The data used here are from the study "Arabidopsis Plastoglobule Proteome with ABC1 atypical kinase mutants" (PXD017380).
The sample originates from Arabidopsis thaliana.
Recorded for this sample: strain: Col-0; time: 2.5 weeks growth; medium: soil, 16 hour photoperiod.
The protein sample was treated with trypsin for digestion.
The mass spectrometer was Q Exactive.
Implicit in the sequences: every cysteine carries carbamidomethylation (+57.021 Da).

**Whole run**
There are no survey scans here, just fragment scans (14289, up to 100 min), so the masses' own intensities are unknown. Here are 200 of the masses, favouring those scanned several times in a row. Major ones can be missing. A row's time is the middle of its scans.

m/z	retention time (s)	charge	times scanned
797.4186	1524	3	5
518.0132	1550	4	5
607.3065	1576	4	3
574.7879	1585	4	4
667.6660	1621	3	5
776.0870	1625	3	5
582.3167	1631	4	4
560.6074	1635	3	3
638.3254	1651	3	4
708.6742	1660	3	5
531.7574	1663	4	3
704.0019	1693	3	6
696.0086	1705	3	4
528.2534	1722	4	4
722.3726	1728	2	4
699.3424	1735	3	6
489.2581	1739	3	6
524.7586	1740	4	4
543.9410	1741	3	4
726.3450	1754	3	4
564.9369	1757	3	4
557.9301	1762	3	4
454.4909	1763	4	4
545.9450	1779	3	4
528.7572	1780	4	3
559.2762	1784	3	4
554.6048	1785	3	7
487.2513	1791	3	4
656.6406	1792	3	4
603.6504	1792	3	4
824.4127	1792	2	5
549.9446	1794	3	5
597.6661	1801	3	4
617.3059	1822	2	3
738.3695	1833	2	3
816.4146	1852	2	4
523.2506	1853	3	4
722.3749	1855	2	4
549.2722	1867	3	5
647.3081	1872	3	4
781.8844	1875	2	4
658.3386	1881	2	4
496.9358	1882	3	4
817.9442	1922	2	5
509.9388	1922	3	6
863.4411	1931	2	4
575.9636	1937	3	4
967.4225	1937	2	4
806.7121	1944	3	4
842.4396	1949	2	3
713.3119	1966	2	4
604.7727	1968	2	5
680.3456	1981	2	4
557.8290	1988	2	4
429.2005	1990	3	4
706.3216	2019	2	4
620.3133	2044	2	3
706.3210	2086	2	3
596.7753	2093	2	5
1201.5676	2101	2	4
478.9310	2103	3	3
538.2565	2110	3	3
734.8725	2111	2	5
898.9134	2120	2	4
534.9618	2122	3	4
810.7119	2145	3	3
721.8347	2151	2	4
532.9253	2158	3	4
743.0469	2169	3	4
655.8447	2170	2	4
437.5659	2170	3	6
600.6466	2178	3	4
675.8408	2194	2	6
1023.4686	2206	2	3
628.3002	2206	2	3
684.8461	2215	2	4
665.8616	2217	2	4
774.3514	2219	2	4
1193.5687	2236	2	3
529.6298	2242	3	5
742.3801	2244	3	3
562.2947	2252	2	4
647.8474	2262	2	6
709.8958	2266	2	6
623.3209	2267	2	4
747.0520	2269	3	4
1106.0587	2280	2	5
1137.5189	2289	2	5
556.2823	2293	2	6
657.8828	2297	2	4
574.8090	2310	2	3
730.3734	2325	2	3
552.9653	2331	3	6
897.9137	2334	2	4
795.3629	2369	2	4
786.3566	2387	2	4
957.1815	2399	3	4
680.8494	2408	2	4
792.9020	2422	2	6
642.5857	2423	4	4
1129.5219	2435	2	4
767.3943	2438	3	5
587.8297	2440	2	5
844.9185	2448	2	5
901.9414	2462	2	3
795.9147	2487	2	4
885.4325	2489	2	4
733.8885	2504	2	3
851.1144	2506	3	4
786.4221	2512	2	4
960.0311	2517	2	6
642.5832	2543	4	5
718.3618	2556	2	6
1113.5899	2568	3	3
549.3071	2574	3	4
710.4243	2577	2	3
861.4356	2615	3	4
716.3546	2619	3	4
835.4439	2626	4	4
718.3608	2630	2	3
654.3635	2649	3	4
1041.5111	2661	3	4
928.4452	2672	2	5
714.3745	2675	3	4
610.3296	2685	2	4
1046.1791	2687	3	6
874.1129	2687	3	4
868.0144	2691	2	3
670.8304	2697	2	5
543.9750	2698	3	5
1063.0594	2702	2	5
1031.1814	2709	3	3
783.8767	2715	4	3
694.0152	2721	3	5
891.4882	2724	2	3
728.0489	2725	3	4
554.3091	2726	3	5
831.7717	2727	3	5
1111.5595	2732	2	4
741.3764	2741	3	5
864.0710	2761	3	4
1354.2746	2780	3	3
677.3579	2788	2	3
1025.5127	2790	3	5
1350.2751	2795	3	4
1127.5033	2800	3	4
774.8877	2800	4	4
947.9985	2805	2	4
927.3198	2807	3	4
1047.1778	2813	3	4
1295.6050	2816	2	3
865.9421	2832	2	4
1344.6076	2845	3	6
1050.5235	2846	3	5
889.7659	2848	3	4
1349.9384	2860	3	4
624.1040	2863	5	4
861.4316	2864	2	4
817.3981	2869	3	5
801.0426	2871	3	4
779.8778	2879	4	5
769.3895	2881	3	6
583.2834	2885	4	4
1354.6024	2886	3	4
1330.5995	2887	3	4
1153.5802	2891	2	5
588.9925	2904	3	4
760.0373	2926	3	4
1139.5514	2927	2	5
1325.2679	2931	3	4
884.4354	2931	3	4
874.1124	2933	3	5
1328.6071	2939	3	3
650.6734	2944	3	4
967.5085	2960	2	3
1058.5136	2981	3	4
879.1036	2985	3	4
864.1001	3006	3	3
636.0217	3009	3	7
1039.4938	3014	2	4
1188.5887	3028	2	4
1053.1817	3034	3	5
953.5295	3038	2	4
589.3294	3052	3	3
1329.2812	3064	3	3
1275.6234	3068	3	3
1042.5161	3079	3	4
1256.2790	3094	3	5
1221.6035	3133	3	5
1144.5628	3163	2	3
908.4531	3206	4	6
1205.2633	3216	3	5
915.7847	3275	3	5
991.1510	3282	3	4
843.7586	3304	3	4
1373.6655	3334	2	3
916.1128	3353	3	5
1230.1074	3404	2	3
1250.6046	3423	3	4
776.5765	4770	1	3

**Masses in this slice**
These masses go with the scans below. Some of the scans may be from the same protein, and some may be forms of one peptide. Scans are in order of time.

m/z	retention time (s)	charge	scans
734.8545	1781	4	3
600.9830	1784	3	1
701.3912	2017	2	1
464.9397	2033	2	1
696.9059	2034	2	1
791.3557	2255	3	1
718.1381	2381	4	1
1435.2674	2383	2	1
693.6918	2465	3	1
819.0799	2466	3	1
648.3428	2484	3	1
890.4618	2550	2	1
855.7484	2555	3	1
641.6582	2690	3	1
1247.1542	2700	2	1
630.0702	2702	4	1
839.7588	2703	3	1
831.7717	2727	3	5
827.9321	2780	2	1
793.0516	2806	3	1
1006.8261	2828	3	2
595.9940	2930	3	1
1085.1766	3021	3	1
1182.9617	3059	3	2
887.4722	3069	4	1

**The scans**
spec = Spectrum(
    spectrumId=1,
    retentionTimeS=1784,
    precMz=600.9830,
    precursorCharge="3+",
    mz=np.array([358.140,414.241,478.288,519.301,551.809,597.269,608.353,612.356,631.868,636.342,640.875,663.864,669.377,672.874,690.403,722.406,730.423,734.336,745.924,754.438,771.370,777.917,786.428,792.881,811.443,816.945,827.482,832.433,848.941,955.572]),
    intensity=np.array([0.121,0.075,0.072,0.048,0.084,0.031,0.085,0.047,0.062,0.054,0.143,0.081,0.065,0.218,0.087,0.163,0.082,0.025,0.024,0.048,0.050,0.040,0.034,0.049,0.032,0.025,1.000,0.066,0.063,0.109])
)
Matched peaks:
- 730.423: y7
- 827.482: y8
- 414.241: y8++
- 955.572: y9
- 478.288: y9++
- 551.809: y10++
- 608.353: y11++
- 672.874: y12++
- 722.406: y13++
- 786.428: y14++
- 358.140: b3
- 640.875: y12-CH4SO++
- 663.864: y12-H2O++
- 690.403: y13-CH4SO++
- 754.438: y14-CH4SO++
- 777.917: y14-NH3++
Peptide matches:
  NDQVELM[Oxidation]KPGATVNLR (confidence 99%)

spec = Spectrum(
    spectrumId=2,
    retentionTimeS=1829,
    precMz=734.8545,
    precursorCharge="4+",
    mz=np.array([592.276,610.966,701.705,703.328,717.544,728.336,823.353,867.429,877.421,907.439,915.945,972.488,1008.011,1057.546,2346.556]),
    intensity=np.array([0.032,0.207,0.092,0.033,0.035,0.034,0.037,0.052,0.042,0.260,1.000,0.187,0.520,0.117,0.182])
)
Matched peaks: -
Peptide matches: no confident match

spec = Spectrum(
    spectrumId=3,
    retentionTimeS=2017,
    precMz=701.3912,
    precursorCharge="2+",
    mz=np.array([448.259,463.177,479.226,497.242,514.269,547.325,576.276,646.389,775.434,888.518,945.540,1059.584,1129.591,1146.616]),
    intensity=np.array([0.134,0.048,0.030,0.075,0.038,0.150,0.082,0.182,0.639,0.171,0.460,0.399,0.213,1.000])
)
Matched peaks:
- 547.325: y5
- 646.389: y6
- 775.434: y7
- 888.518: y8
- 945.540: y9
- 1059.584: y10
- 1146.616: y11
- 514.269: b6
- 1129.591: y11-NH3
- 497.242: b6-NH3
Peptide matches:
  AAISNGIEVVSVSR (confidence 99%)

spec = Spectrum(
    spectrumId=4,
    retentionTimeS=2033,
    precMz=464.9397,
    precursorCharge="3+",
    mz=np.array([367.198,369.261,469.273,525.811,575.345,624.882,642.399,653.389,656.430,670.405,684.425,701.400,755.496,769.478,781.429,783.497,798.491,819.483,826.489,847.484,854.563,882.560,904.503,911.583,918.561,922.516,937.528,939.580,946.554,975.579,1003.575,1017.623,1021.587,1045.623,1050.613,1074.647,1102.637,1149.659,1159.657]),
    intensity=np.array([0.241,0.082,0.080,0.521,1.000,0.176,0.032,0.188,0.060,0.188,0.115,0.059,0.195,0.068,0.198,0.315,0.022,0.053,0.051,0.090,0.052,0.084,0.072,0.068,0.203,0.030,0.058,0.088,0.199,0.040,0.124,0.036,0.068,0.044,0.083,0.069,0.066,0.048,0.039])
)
Matched peaks:
- 367.198: y3
- 781.429: y7
- 937.528: y8
- 469.273: y8++
- 1050.613: y9
- 525.811: y9++
- 575.345: y10++
- 624.882: y11++
- 653.389: y12++
- 369.261: internal-VLR
Peptide matches:
  SGVVLRPGFIYGK (confidence 99%)

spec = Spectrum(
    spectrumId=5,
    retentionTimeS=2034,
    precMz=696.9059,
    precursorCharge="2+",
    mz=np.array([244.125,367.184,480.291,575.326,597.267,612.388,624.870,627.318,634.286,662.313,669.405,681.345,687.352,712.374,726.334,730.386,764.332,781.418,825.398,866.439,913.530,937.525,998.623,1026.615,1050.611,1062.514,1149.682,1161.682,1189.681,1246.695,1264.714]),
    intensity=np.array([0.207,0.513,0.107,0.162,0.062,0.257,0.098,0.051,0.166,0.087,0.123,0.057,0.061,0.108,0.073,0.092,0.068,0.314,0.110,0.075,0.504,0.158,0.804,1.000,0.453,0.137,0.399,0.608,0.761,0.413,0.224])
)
The same neutral mass as scan 4, in a different charge state and at about the same time. Shared peaks include scan 4's y7, y8, y9 and y11++.
Matched peaks:
- 480.291: y4
- 781.418: y7
- 937.525: y8
- 1050.611: y9
- 1149.682: y10
- 624.870: y11++
- 244.125: b3
- 612.388: b6
- 913.530: b9
- 1026.615: b10
- 1189.681: b11
- 1246.695: b12
- 998.623: a10
- 1161.682: a11
Peptide matches:
  SGVVLRPGFIYGK (confidence 99%)

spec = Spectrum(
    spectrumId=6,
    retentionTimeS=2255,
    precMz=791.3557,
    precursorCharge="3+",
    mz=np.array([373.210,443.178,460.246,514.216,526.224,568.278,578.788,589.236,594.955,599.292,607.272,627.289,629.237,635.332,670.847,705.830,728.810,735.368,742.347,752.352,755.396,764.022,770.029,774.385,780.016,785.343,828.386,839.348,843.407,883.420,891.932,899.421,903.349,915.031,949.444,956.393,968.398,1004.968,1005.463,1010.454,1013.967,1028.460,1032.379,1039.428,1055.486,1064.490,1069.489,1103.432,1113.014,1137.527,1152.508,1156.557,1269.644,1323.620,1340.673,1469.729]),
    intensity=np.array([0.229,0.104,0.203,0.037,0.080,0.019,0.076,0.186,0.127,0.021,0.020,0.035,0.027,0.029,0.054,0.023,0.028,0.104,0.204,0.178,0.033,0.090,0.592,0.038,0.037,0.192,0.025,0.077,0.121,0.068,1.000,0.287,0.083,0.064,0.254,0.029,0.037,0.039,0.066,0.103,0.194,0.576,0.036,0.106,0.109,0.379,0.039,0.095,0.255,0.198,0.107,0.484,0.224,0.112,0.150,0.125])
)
Matched peaks:
- 373.210: y3
- 460.246: y4
- 752.352: y6
- 899.421: y7
- 1028.460: y8
- 1156.557: y9
- 578.788: y9++
- 1269.644: y10
- 635.332: y10++
- 1340.673: y11
- 670.847: y11++
- 1469.729: y12
- 735.368: y12++
- 843.407: y14++
- 891.932: y15++
- 949.444: y16++
- 1013.967: y17++
- 1064.490: y18++
- 1113.014: y19++
- 742.347: y19+++
- 903.349: b8
- 1032.379: b9
- 1103.432: b10
- 1010.454: y8-H2O
- 883.420: y15-NH3++
- 1004.968: y17-H2O++
- 1005.463: y17-NH3++
- 1055.486: y18-H2O++
- 839.348: b8-CH4SO
- 1039.428: b10-CH4SO
- 1152.508: b11-CH4SO
- 728.810: b13-NH3++
- 770.029: p-CH4SO+++
- 443.178: internal-PTED
- 514.216: internal-PTDEA
- 568.278: internal-KEFY
Peptide matches:
  M[Oxidation]PTEDPTDEALKEFYESPEK (confidence 99%)

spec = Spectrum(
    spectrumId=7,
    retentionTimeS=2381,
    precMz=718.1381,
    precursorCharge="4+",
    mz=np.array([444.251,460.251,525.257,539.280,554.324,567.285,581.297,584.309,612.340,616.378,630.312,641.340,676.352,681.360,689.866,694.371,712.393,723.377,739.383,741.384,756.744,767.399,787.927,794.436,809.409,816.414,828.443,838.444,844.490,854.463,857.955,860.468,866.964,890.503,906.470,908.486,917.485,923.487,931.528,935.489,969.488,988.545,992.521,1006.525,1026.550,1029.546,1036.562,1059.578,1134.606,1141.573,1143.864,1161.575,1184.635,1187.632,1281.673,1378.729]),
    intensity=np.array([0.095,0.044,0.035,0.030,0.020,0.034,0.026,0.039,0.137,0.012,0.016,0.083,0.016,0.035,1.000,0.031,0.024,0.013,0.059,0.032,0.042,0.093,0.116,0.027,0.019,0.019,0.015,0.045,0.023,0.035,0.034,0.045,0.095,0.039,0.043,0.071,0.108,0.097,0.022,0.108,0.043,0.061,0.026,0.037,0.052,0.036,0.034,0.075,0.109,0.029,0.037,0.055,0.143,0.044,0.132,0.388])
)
Matched peaks:
- 444.251: y4
- 612.340: y6
- 741.384: y7
- 854.463: y8
- 969.488: y9
- 1184.635: y11
- 1281.673: y12
- 641.340: y12++
- 1378.729: y13
- 689.866: y13++
- 460.251: y13+++
- 787.927: y15++
- 838.444: y16++
- 866.964: y17++
- 917.485: y18++
- 584.309: b6
- 681.360: b7
- 794.436: b8
- 923.487: b9
- 1036.562: b10
- 723.377: y7-H2O
- 857.955: y17-H2O++
- 908.486: y18-H2O++
- 1029.546: y20-H2O++
- 1134.606: y22-H2O++
- 567.285: b6-NH3
- 906.470: b9-NH3
- 554.324: internal-PLELT
Peptide matches:
  GLANDLPLELTGTPVPPSKDIEPAPEAK (confidence 99%)
Probably mixed in: FVQAGSEVSALLGR, charge 2, m/z 717.39; its peaks: y6 616.378, y8 844.490, y9 931.528, y10 988.545, y11 1059.578

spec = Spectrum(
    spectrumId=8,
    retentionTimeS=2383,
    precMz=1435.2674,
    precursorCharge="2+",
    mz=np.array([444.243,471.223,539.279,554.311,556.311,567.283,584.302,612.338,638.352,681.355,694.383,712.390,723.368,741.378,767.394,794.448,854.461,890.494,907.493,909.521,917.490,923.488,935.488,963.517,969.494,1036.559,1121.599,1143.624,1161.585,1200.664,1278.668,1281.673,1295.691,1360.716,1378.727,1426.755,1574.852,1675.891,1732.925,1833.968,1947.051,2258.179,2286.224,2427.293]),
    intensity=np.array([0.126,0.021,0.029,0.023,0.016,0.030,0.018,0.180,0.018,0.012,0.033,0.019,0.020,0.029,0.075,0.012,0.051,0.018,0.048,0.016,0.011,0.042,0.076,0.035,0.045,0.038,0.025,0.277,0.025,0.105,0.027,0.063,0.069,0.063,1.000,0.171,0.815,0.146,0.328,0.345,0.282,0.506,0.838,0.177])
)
Same neutral mass as scan 7, at another charge and at about the same time. Shared peaks include scan 7's y4, y6, y7, y8, y9, y12, y13 and y18++.
Matched peaks:
- 444.243: y4
- 612.338: y6
- 741.378: y7
- 854.461: y8
- 969.494: y9
- 1281.673: y12
- 1378.727: y13
- 1574.852: y15
- 1675.891: y16
- 1732.925: y17
- 1833.968: y18
- 917.490: y18++
- 1947.051: y19
- 2286.224: y22
- 1143.624: y22++
- 471.223: b5
- 584.302: b6
- 681.355: b7
- 794.448: b8
- 923.488: b9
- 1036.559: b10
- 1295.691: b13
- 2258.179: b22
- 723.368: y7-H2O
- 1360.716: y13-H2O
- 567.283: b6-NH3
- 1278.668: b13-NH3
- 556.311: a6
- 1426.755: p-NH3++
- 638.352: internal-PPSKDI
Peptide matches:
  GLANDLPLELTGTPVPPSKDIEPAPEAK (confidence 99%)

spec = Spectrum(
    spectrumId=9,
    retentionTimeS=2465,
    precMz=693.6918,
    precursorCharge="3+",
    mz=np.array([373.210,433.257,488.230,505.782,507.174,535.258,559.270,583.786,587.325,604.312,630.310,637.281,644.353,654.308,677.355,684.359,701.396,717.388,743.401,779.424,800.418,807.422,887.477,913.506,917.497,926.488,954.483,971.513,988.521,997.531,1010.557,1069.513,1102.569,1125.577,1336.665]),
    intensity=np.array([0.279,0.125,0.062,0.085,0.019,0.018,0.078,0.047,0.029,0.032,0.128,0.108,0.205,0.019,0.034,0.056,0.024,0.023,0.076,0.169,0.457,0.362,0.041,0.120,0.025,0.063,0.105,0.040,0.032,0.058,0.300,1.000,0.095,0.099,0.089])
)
Matched peaks:
- 373.210: y3
- 488.230: y4
- 559.270: y5
- 630.310: y6
- 743.401: y7
- 800.418: y8
- 913.506: y9
- 1010.557: y10
- 505.782: y10++
- 1125.577: y11
- 433.257: b3
- 587.325: b5
- 644.353: b6
- 807.422: b7
- 954.483: b8
- 1069.513: b9
- 535.258: b9++
- 583.786: b10++
- 1336.665: b12
- 779.424: a7
- 926.488: a8
Peptide matches:
  RIYPGGYFDPLGLAADPEK (confidence 99%)

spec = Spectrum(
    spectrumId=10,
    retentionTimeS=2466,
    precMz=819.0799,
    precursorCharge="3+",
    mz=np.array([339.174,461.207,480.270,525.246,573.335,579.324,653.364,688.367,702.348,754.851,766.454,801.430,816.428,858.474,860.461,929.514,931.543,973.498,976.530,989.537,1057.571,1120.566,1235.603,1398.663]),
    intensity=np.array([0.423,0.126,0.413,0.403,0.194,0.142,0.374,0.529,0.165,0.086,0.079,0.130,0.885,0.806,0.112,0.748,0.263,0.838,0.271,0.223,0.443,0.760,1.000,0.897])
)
Matched peaks:
- 573.335: y5
- 688.367: y6
- 858.474: y8
- 973.498: y9
- 1120.566: y10
- 1235.603: y11
- 1398.663: y12
- 653.364: b7
- 816.428: b8
- 929.514: b9
- 1057.571: b10
- 754.851: y13-H2O++
- 461.207: internal-PAEY
- 702.348: internal-PAEYLQ
Peptide matches:
  GLGKPAEYLQYDFDGLDQNLAK (confidence 90%)

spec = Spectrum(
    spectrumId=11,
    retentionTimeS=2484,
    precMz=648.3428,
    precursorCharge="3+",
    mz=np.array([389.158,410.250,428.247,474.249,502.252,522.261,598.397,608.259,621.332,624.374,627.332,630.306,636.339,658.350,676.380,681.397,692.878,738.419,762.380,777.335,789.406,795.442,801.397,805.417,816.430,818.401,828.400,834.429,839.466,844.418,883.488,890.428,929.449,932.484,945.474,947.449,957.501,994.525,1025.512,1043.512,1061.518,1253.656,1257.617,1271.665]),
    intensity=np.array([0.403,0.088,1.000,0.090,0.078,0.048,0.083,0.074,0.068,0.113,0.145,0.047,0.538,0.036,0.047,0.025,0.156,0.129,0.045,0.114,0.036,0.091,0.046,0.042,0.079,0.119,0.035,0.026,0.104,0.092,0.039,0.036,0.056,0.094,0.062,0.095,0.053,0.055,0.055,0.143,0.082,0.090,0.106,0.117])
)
Matched peaks:
- 428.247: y4
- 624.374: y6
- 883.488: y9
- 608.259: b6
- 818.401: b8
- 947.449: b9
- 929.449: b9-H2O
- 1043.512: b10-NH3
Peptide matches:
  GLANDLPLELTGTPVPPSK + an aluminium ion in place of three protons (+23.958 Da) (site open) (confidence 40%)
  other (confidence 60%)

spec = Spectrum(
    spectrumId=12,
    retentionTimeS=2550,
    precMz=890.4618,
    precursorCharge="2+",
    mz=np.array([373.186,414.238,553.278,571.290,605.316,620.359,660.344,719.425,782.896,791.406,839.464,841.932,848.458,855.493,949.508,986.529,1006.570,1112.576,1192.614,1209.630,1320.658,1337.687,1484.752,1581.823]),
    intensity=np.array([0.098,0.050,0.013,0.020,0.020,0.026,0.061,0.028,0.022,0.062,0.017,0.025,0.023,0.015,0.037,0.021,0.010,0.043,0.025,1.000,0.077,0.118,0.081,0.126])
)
Matched peaks:
- 620.359: y5
- 719.425: y6
- 848.458: y7
- 949.508: y8
- 1112.576: y9
- 1209.630: y10
- 605.316: y10++
- 1337.687: y11
- 1484.752: y12
- 1581.823: y13
- 791.406: y13++
- 841.932: y14++
- 571.290: b5
- 1192.614: y10-NH3
- 1320.658: y11-NH3
- 660.344: y11-H2O++
- 782.896: y13-NH3++
- 553.278: b5-H2O
- 373.186: internal-PFQ
Peptide matches:
  PTPFQPYTEVFGIQR (confidence 99%)

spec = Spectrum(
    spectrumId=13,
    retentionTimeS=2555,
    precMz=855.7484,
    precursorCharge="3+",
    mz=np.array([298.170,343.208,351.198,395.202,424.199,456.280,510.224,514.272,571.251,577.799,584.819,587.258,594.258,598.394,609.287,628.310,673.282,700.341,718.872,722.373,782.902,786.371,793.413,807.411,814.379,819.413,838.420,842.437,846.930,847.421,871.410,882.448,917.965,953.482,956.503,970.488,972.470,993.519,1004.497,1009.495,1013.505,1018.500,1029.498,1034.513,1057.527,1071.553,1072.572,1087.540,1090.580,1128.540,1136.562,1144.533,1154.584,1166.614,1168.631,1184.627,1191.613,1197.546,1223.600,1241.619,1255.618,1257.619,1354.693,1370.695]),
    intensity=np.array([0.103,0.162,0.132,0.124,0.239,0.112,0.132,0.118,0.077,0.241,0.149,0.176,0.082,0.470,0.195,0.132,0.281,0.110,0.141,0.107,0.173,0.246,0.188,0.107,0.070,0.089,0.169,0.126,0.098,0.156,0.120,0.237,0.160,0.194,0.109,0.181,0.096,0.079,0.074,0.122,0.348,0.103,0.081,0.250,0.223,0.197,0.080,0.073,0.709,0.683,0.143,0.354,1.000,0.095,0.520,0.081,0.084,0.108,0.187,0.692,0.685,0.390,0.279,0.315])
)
Matched peaks:
- 395.202: y3
- 510.224: y4
- 673.282: y5
- 786.371: y6
- 970.488: y8
- 1057.527: y9
- 1154.584: y10
- 577.799: y10++
- 1255.618: y11
- 628.310: y11++
- 587.258: b4
- 700.341: b5
- 814.379: b6
- 871.410: b7
- 1197.546: b11
- 609.287: y5-CH4SO
- 722.373: y6-CH4SO
- 793.413: y7-CH4SO
- 953.482: y8-NH3
- 1090.580: y10-CH4SO
- 1136.562: y10-H2O
- 807.411: b7-CH4SO
- 1018.500: b10-CH4SO
Peptide matches:
  IYM[Oxidation]YLNGPGGDLTPSLAIYDTM[Oxidation]K (confidence 99%)

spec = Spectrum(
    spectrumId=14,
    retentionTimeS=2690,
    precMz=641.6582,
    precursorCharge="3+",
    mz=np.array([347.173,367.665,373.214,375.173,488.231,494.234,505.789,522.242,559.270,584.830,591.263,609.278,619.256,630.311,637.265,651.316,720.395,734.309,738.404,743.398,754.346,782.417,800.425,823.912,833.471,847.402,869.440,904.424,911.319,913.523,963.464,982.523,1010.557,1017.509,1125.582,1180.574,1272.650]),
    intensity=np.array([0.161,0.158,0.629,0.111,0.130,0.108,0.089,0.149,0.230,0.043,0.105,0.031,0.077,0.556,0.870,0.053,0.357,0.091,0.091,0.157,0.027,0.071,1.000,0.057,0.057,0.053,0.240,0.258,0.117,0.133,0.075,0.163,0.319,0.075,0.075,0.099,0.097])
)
Compared with scan 9, this peptide measures about 156.10 Da lighter. The peaks in common include that scan's y4, y5, y6, y7, y8, y10, y10++ and y11. Shifted by that mass: that scan's b7 to 651.316 (b6 here), b12 to 1180.574 (b11 here).
Matched peaks:
- 373.214: y3
- 488.231: y4
- 559.270: y5
- 630.311: y6
- 743.398: y7
- 800.425: y8
- 1010.557: y10
- 505.789: y10++
- 1125.582: y11
- 1272.650: y12
- 823.912: y16++
- 651.316: b6
- 1180.574: b11
- 782.417: y8-H2O
- 637.265: internal-PGGYFD
Peptide matches:
  IYPGGYFDPLGLAADPEK (confidence 99%)

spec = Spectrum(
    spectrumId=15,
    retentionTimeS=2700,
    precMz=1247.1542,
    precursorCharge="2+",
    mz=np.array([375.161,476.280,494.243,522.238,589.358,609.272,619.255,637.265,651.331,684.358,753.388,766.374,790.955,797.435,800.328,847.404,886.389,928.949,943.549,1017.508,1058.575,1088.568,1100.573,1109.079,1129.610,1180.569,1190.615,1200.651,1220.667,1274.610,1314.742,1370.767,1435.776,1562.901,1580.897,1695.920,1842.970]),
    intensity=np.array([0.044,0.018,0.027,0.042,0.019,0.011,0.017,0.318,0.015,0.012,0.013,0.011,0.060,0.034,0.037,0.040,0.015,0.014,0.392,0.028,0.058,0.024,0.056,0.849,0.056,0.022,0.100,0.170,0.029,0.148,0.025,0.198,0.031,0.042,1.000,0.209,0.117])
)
Against scan 14, this peptide measures about 570.34 Da heavier. The peaks in common include scan 14's b11. Shifted by that mass: scan 14's y3 to 943.549 (y8 here), y4 to 1058.575 (y9 here), y5 to 1129.610 (y10 here), y6 to 1200.651 (y11 here), y8 to 1370.767 (y13 here).
Matched peaks:
- 476.280: y4
- 589.358: y5
- 943.549: y8
- 1058.575: y9
- 1129.610: y10
- 1200.651: y11
- 1370.767: y13
- 1580.897: y15
- 790.955: y15++
- 1695.920: y16
- 1842.970: y17
- 1109.079: y21++
- 1190.615: y22++
- 1180.569: b11
- 1562.901: y15-H2O
- 1100.573: y21-NH3++
- 522.238: internal-PGGYF
- 637.265: internal-PGGYFD
- 684.358: internal-PEKLDT
Peptide matches:
  IYPGGYFDPLGLAADPEKLDTLK (confidence 99%)

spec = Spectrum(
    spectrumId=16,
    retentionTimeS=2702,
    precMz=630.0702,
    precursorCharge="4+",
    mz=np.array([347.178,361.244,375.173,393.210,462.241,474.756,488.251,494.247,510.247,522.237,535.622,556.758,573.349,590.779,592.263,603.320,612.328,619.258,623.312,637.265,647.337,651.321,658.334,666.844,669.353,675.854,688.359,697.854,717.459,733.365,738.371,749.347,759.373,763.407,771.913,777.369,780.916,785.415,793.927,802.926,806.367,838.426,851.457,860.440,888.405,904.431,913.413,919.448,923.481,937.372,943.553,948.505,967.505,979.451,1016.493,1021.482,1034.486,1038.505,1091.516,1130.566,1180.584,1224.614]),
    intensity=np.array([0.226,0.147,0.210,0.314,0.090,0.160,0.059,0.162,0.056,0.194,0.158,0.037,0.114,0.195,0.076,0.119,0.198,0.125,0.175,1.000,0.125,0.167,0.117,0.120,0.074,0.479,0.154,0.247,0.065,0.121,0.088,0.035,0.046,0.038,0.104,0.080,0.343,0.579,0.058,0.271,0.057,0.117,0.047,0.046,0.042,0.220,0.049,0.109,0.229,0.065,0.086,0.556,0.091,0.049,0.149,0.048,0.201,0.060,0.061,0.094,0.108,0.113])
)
Against scan 15, this peptide measures about 23.96 Da heavier. The peaks in common include scan 15's b11. Shifted by that mass, divided by the ion's charge: scan 15's y8 to 967.505, y11 to 1224.614, y15++ to 802.926.
Matched peaks:
- 361.244: y3
- 717.459: y6
- 967.505: y8
- 1224.614: y11
- 669.353: y12++
- 697.854: y13++
- 802.926: y15++
- 535.622: y15+++
- 860.440: y16++
- 488.251: b5
- 651.321: b6
- 913.413: b8
- 1180.584: b11
- 1021.482: b19++
- 793.927: y15-H2O++
Peptide matches:
  IYPGGYFDPLGLAADPEKLDTLK and an aluminium ion in place of three protons (+23.958 Da), position not fixed by the fragments (confidence 90%)

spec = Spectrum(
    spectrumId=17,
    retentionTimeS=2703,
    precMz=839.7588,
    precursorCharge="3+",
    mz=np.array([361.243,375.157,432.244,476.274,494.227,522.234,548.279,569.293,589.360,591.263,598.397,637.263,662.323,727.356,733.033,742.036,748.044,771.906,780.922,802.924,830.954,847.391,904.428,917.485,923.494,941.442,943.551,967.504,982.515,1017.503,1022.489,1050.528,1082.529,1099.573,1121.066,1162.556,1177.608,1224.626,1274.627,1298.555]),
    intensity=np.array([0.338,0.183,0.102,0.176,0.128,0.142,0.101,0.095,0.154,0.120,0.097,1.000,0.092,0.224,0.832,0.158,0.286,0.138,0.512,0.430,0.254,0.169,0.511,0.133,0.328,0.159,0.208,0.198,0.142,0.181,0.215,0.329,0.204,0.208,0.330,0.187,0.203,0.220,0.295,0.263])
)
Matched peaks:
- 361.243: y3
- 476.274: y4
- 589.360: y5
- 943.551: y8
- 1082.529: y9
- 1224.626: y11
- 802.924: y15++
- 1121.066: y21++
- 1162.556: b11-H2O
- 522.234: internal-PGGYF
- 637.263: internal-PGGYFD
Peptide matches:
  IYPGGYFDPLGLAADPEKLDTLK and an aluminium ion in place of three protons (+23.958 Da), position not fixed by the fragments (confidence 40%)
  other (confidence 60%)

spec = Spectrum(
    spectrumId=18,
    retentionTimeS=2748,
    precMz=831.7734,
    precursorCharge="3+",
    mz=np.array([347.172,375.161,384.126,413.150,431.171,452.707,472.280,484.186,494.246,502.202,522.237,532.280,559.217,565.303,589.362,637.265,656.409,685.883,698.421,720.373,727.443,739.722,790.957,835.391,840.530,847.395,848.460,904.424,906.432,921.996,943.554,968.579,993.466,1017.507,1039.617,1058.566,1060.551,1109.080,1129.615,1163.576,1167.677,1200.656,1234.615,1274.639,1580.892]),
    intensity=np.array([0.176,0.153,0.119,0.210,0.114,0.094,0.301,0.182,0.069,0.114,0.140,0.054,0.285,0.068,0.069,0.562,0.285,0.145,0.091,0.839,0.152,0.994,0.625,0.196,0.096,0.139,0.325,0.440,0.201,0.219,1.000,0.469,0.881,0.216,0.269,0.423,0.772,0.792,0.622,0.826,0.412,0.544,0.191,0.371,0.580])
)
Same neutral mass as scan 15, at another charge. Shared peaks include scan 15's y5, y8, y9, y10, y11, y15, y15++ and y21++.
Matched peaks:
- 589.362: y5
- 943.554: y8
- 472.280: y8++
- 1058.566: y9
- 1129.615: y10
- 565.303: y10++
- 1200.656: y11
- 685.883: y13++
- 1580.892: y15
- 790.957: y15++
- 848.460: y16++
- 921.996: y17++
- 1060.551: y20++
- 1109.080: y21++
- 739.722: y21+++
- 522.237: internal-PGGYF
- 637.265: internal-PGGYFD
Peptide matches:
  IYPGGYFDPLGLAADPEKLDTLK (confidence 99%)

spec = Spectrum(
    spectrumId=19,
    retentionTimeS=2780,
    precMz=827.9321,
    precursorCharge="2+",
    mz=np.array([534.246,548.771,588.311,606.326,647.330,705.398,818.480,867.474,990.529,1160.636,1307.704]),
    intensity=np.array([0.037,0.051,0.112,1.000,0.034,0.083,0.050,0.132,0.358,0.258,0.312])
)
Matched peaks:
- 606.326: y5
- 705.398: y6
- 818.480: y7
- 990.529: y9
- 1160.636: y11
- 1307.704: y12
- 588.311: y5-H2O
- 647.330: b6-H2O
Peptide matches:
  SLM[Oxidation]FGLGDLVPFTNK (confidence 90%)

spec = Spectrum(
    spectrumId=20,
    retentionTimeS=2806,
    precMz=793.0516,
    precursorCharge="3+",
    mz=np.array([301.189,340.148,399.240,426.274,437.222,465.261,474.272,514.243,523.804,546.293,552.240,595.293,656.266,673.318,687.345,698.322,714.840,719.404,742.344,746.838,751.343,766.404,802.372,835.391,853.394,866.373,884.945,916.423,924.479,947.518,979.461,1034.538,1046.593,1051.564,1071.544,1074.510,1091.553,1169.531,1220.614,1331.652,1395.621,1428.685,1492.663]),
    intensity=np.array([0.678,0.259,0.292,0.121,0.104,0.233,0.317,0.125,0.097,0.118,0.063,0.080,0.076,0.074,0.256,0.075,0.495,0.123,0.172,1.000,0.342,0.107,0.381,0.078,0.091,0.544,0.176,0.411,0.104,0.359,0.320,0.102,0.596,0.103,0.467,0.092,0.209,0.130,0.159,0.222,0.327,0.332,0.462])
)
Matched peaks:
- 751.343: y7
- 866.373: y8
- 979.461: y9
- 1169.531: y10
- 1395.621: y12
- 698.322: y12++
- 1492.663: y13
- 746.838: y13++
- 916.423: y17++
- 399.240: b3
- 687.345: y7-CH4SO
- 802.372: y8-CH4SO
- 1428.685: y13-CH4SO
- 714.840: y13-CH4SO++
- 742.344: internal-PPEW[Trp->Kynurenin]LD
Peptide matches:
  LVWFPGANPPEW[Trp->Kynurenin]LDGSM[Oxidation]IGDR (confidence 40%)
  other (confidence 60%)

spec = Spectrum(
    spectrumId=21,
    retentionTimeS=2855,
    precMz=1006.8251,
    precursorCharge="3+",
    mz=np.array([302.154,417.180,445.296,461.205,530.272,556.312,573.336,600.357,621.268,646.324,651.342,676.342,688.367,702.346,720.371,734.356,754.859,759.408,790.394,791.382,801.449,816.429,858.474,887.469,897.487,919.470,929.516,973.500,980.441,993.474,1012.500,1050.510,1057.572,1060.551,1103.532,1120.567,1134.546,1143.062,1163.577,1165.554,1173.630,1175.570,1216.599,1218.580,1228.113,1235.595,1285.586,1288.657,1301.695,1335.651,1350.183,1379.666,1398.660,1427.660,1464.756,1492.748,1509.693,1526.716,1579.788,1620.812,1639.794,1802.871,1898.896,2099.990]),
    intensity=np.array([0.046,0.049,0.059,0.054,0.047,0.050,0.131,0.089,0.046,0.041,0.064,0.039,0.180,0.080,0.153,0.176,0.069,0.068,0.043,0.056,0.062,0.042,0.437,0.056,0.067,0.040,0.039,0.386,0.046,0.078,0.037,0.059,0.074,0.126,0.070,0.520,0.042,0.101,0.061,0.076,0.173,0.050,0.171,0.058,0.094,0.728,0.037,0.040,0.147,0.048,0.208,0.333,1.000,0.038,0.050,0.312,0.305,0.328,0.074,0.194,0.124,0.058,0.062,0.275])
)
Compared with scan 10, this peptide measures about 563.24 Da heavier. The peaks in common include that scan's y5, y6, y8, y9, y10, y11 and y12. Moved by the same mass: that scan's b7 to 1216.599 (b12 here), b8 to 1379.666 (b13 here), b9 to 1492.748 (b14 here), b10 to 1620.812 (b15 here).
Matched peaks:
- 573.336: y5
- 688.367: y6
- 801.449: y7
- 858.474: y8
- 973.500: y9
- 1120.567: y10
- 1235.595: y11
- 1398.660: y12
- 1526.716: y13
- 1639.794: y14
- 1802.871: y15
- 2099.990: y18
- 1050.510: y18++
- 1143.062: y20++
- 1228.113: y22++
- 1350.183: y24++
- 417.180: b4
- 621.268: b6
- 734.356: b7
- 791.382: b8
- 919.470: b9
- 1216.599: b12
- 1379.666: b13
- 1492.748: b14
- 1620.812: b15
- 1898.896: b17
- 556.312: y5-NH3
- 1103.532: y10-NH3
- 1218.580: y11-NH3
- 1509.693: y13-NH3
- 754.859: y13-H2O++
- 993.474: y17-NH3++
- 1134.546: y20-NH3++
- 1427.660: b26-H2O++
- 1464.756: a14
- 461.205: internal-PAEY
- 702.346: internal-PAEYLQ
Peptide matches:
  GFDPFGLGKPAEYLQYDFDGLDQNLAK (confidence 99%)

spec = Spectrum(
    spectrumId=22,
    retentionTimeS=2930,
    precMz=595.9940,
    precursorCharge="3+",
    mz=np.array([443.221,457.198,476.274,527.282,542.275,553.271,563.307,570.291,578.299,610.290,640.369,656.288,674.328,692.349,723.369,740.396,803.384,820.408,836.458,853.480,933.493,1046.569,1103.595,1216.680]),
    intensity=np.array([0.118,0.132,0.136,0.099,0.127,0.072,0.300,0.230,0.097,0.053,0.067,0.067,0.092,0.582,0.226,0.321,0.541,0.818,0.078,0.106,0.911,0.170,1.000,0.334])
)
Matched peaks:
- 476.274: y4
- 563.307: y5
- 692.349: y6
- 820.408: y7
- 933.493: y8
- 1046.569: y9
- 1103.595: y10
- 1216.680: y11
- 836.458: y16++
- 570.291: b6
- 740.396: b8
- 853.480: b9
- 674.328: y6-H2O
- 803.384: y7-NH3
- 553.271: b6-NH3
- 723.369: b8-NH3
Peptide matches:
  NVAGDIIGIIQESSEIK (confidence 99%)

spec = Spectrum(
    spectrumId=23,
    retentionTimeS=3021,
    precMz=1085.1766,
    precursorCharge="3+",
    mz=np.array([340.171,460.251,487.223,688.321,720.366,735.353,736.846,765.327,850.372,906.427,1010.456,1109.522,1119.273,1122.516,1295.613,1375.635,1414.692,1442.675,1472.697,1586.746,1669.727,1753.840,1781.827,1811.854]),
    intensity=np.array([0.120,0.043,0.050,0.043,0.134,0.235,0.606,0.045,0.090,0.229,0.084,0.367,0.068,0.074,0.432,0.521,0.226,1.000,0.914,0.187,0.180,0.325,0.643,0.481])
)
Matched peaks:
- 460.251: y4
- 735.353: y7
- 850.372: y8
- 1375.635: y12
- 688.321: y12++
- 1472.697: y13
- 736.846: y13++
- 1586.746: y14
- 1811.854: y17
- 906.427: y17++
- 1122.516: y20++
- 1010.456: b9
- 1109.522: b10
- 1295.613: b11
- 1442.675: b12
- 1781.827: b16
- 1753.840: a16
Peptide matches:
  [Gln->pyro-Glu]-QVQDDGDRLVWFPGANPPEWLDGSMIGDR (confidence 90%)

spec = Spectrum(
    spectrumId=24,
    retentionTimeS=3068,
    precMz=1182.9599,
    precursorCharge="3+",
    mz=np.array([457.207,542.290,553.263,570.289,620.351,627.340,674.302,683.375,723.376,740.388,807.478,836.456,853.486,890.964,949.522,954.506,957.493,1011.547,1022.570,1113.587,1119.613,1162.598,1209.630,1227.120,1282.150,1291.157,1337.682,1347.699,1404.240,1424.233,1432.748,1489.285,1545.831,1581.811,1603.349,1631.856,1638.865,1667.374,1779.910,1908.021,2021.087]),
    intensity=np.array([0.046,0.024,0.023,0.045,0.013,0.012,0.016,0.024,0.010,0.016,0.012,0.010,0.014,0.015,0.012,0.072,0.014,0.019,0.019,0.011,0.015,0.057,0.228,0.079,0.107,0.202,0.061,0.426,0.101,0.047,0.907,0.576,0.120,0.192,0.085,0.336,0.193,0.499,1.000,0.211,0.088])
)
Against scan 22, the neutral mass is about 1760.90 Da heavier. Recurring here: scan 22's b6, b8 and b9.
Matched peaks:
- 620.351: y5
- 949.522: y8
- 1209.630: y10
- 1337.682: y11
- 1581.811: y13
- 1779.910: y15
- 1908.021: y16
- 954.506: y16++
- 2021.087: y17
- 1162.598: y20++
- 1227.120: y21++
- 1291.157: y22++
- 1347.699: y23++
- 1404.240: y24++
- 1432.748: y25++
- 1489.285: y26++
- 1545.831: y27++
- 1603.349: y28++
- 1631.856: y29++
- 1667.374: y30++
- 457.207: b5
- 570.289: b6
- 683.375: b7
- 740.388: b8
- 853.486: b9
- 1282.150: y22-H2O++
- 1424.233: y25-NH3++
- 553.263: b6-NH3
- 723.376: b8-NH3
- 836.456: b9-NH3
Peptide matches:
  NVAGDIIGIIQESSEIKPTPFQPYTEVFGIQR (confidence 99%)

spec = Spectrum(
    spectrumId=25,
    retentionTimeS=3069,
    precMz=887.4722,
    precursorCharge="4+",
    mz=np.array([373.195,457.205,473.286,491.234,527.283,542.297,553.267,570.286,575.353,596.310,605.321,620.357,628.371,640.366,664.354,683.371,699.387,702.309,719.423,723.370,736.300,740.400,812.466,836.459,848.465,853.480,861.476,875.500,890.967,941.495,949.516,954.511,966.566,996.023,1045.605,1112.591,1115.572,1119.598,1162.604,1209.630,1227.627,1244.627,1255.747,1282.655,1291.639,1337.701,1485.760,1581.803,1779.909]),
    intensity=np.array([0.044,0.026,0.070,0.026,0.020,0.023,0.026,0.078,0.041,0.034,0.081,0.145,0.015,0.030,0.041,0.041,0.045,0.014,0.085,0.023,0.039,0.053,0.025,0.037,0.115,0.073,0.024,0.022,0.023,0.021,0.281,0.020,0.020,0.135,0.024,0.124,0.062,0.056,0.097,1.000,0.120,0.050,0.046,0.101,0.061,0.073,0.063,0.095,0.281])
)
The same neutral mass as scan 24, in a different charge state and at about the same time. The peaks in common include that scan's y5, y8, y10, y11, y13, y15, y16++ and y20++.
Matched peaks:
- 473.286: y4
- 620.357: y5
- 719.423: y6
- 848.465: y7
- 949.516: y8
- 1112.591: y9
- 1209.630: y10
- 605.321: y10++
- 1337.701: y11
- 1581.803: y13
- 1779.909: y15
- 954.511: y16++
- 1162.604: y20++
- 457.205: b5
- 570.286: b6
- 683.371: b7
- 740.400: b8
- 853.480: b9
- 966.566: b10
- 596.310: y10-H2O++
- 1282.655: y22-NH3++
- 553.267: b6-NH3
- 723.370: b8-NH3
- 836.459: b9-NH3
- 542.297: a6
Peptide matches:
  NVAGDIIGIIQESSEIKPTPFQPYTEVFGIQR (confidence 99%)

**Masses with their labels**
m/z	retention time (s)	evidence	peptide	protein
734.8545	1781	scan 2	unknown	-
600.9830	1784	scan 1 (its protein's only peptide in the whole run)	NDQVELM[Oxidation]KPGATVNLR	Expressed protein (Q8RYC3) (rests on one peptide)
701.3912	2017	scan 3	AAISNGIEVVSVSR	At1g32220
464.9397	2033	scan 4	SGVVLRPGFIYGK	At1g32220
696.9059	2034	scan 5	SGVVLRPGFIYGK	At1g32220
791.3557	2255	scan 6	M[Oxidation]PTEDPTDEALKEFYESPEK	LOX2
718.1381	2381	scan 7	GLANDLPLELTGTPVPPSKDIEPAPEAK	AOC2
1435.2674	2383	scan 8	GLANDLPLELTGTPVPPSKDIEPAPEAK	AOC2
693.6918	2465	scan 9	RIYPGGYFDPLGLAADPEK	LHCB4.3
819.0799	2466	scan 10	GLGKPAEYLQYDFDGLDQNLAK	LHCB4.3
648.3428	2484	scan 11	GLANDLPLELTGTPVPPSK with an aluminium ion in place of three protons (+23.958 Da); the site is not settled (only a guess)	AOC2, if the peptide is right
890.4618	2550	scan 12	PTPFQPYTEVFGIQR	LHCB4.3
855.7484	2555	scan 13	IYM[Oxidation]YLNGPGGDLTPSLAIYDTM[Oxidation]K	CLPR2
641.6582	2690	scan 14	IYPGGYFDPLGLAADPEK	LHCB4.3
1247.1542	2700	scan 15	IYPGGYFDPLGLAADPEKLDTLK	LHCB4.3
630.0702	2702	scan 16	IYPGGYFDPLGLAADPEKLDTLK with an aluminium ion in place of three protons (+23.958 Da) (unlocalised)	LHCB4.3
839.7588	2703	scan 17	IYPGGYFDPLGLAADPEKLDTLK with an aluminium ion in place of three protons (+23.958 Da); the site is not settled (only a guess)	LHCB4.3, if the peptide is right
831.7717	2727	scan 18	IYPGGYFDPLGLAADPEKLDTLK	LHCB4.3
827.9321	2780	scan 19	SLM[Oxidation]FGLGDLVPFTNK	AOC2
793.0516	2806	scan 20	LVWFPGANPPEW[Trp->Kynurenin]LDGSM[Oxidation]IGDR (only a guess)	LHCB4.3, if the peptide is right
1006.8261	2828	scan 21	GFDPFGLGKPAEYLQYDFDGLDQNLAK	LHCB4.3
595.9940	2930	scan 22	NVAGDIIGIIQESSEIK	LHCB4.3
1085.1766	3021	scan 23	[Gln->pyro-Glu]-QVQDDGDRLVWFPGANPPEWLDGSMIGDR	LHCB4.3
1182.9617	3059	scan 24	NVAGDIIGIIQESSEIKPTPFQPYTEVFGIQR	LHCB4.3
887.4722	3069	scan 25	NVAGDIIGIIQESSEIKPTPFQPYTEVFGIQR	LHCB4.3

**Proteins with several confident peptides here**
- Scans 3, 4 and 5: 2 peptides of Uncharacterized protein At1g32220, chloroplastic (At1g32220, Q9FVR6). These scans cover residues 81-94 and 203-215 of its 296 residues.
- Scans 7, 8 and 19: 2 peptides of Allene oxide cyclase 2, chloroplastic (AOC2, Q9LS02). These scans cover residues 105-119 and 213-240 of its 253 residues. Scan 11 may belong here too.
- Scans 9, 10, 12, 14, 15, 16, 18, 21, 22, 23, 24 and 25: 9 peptides of Chlorophyll a-b binding protein CP29.3, chloroplastic (LHCB4.3, Q9S7W1). These scans cover residues 49-136 and 216-239 of its 276 residues. Scans 17 and 20 may belong here too.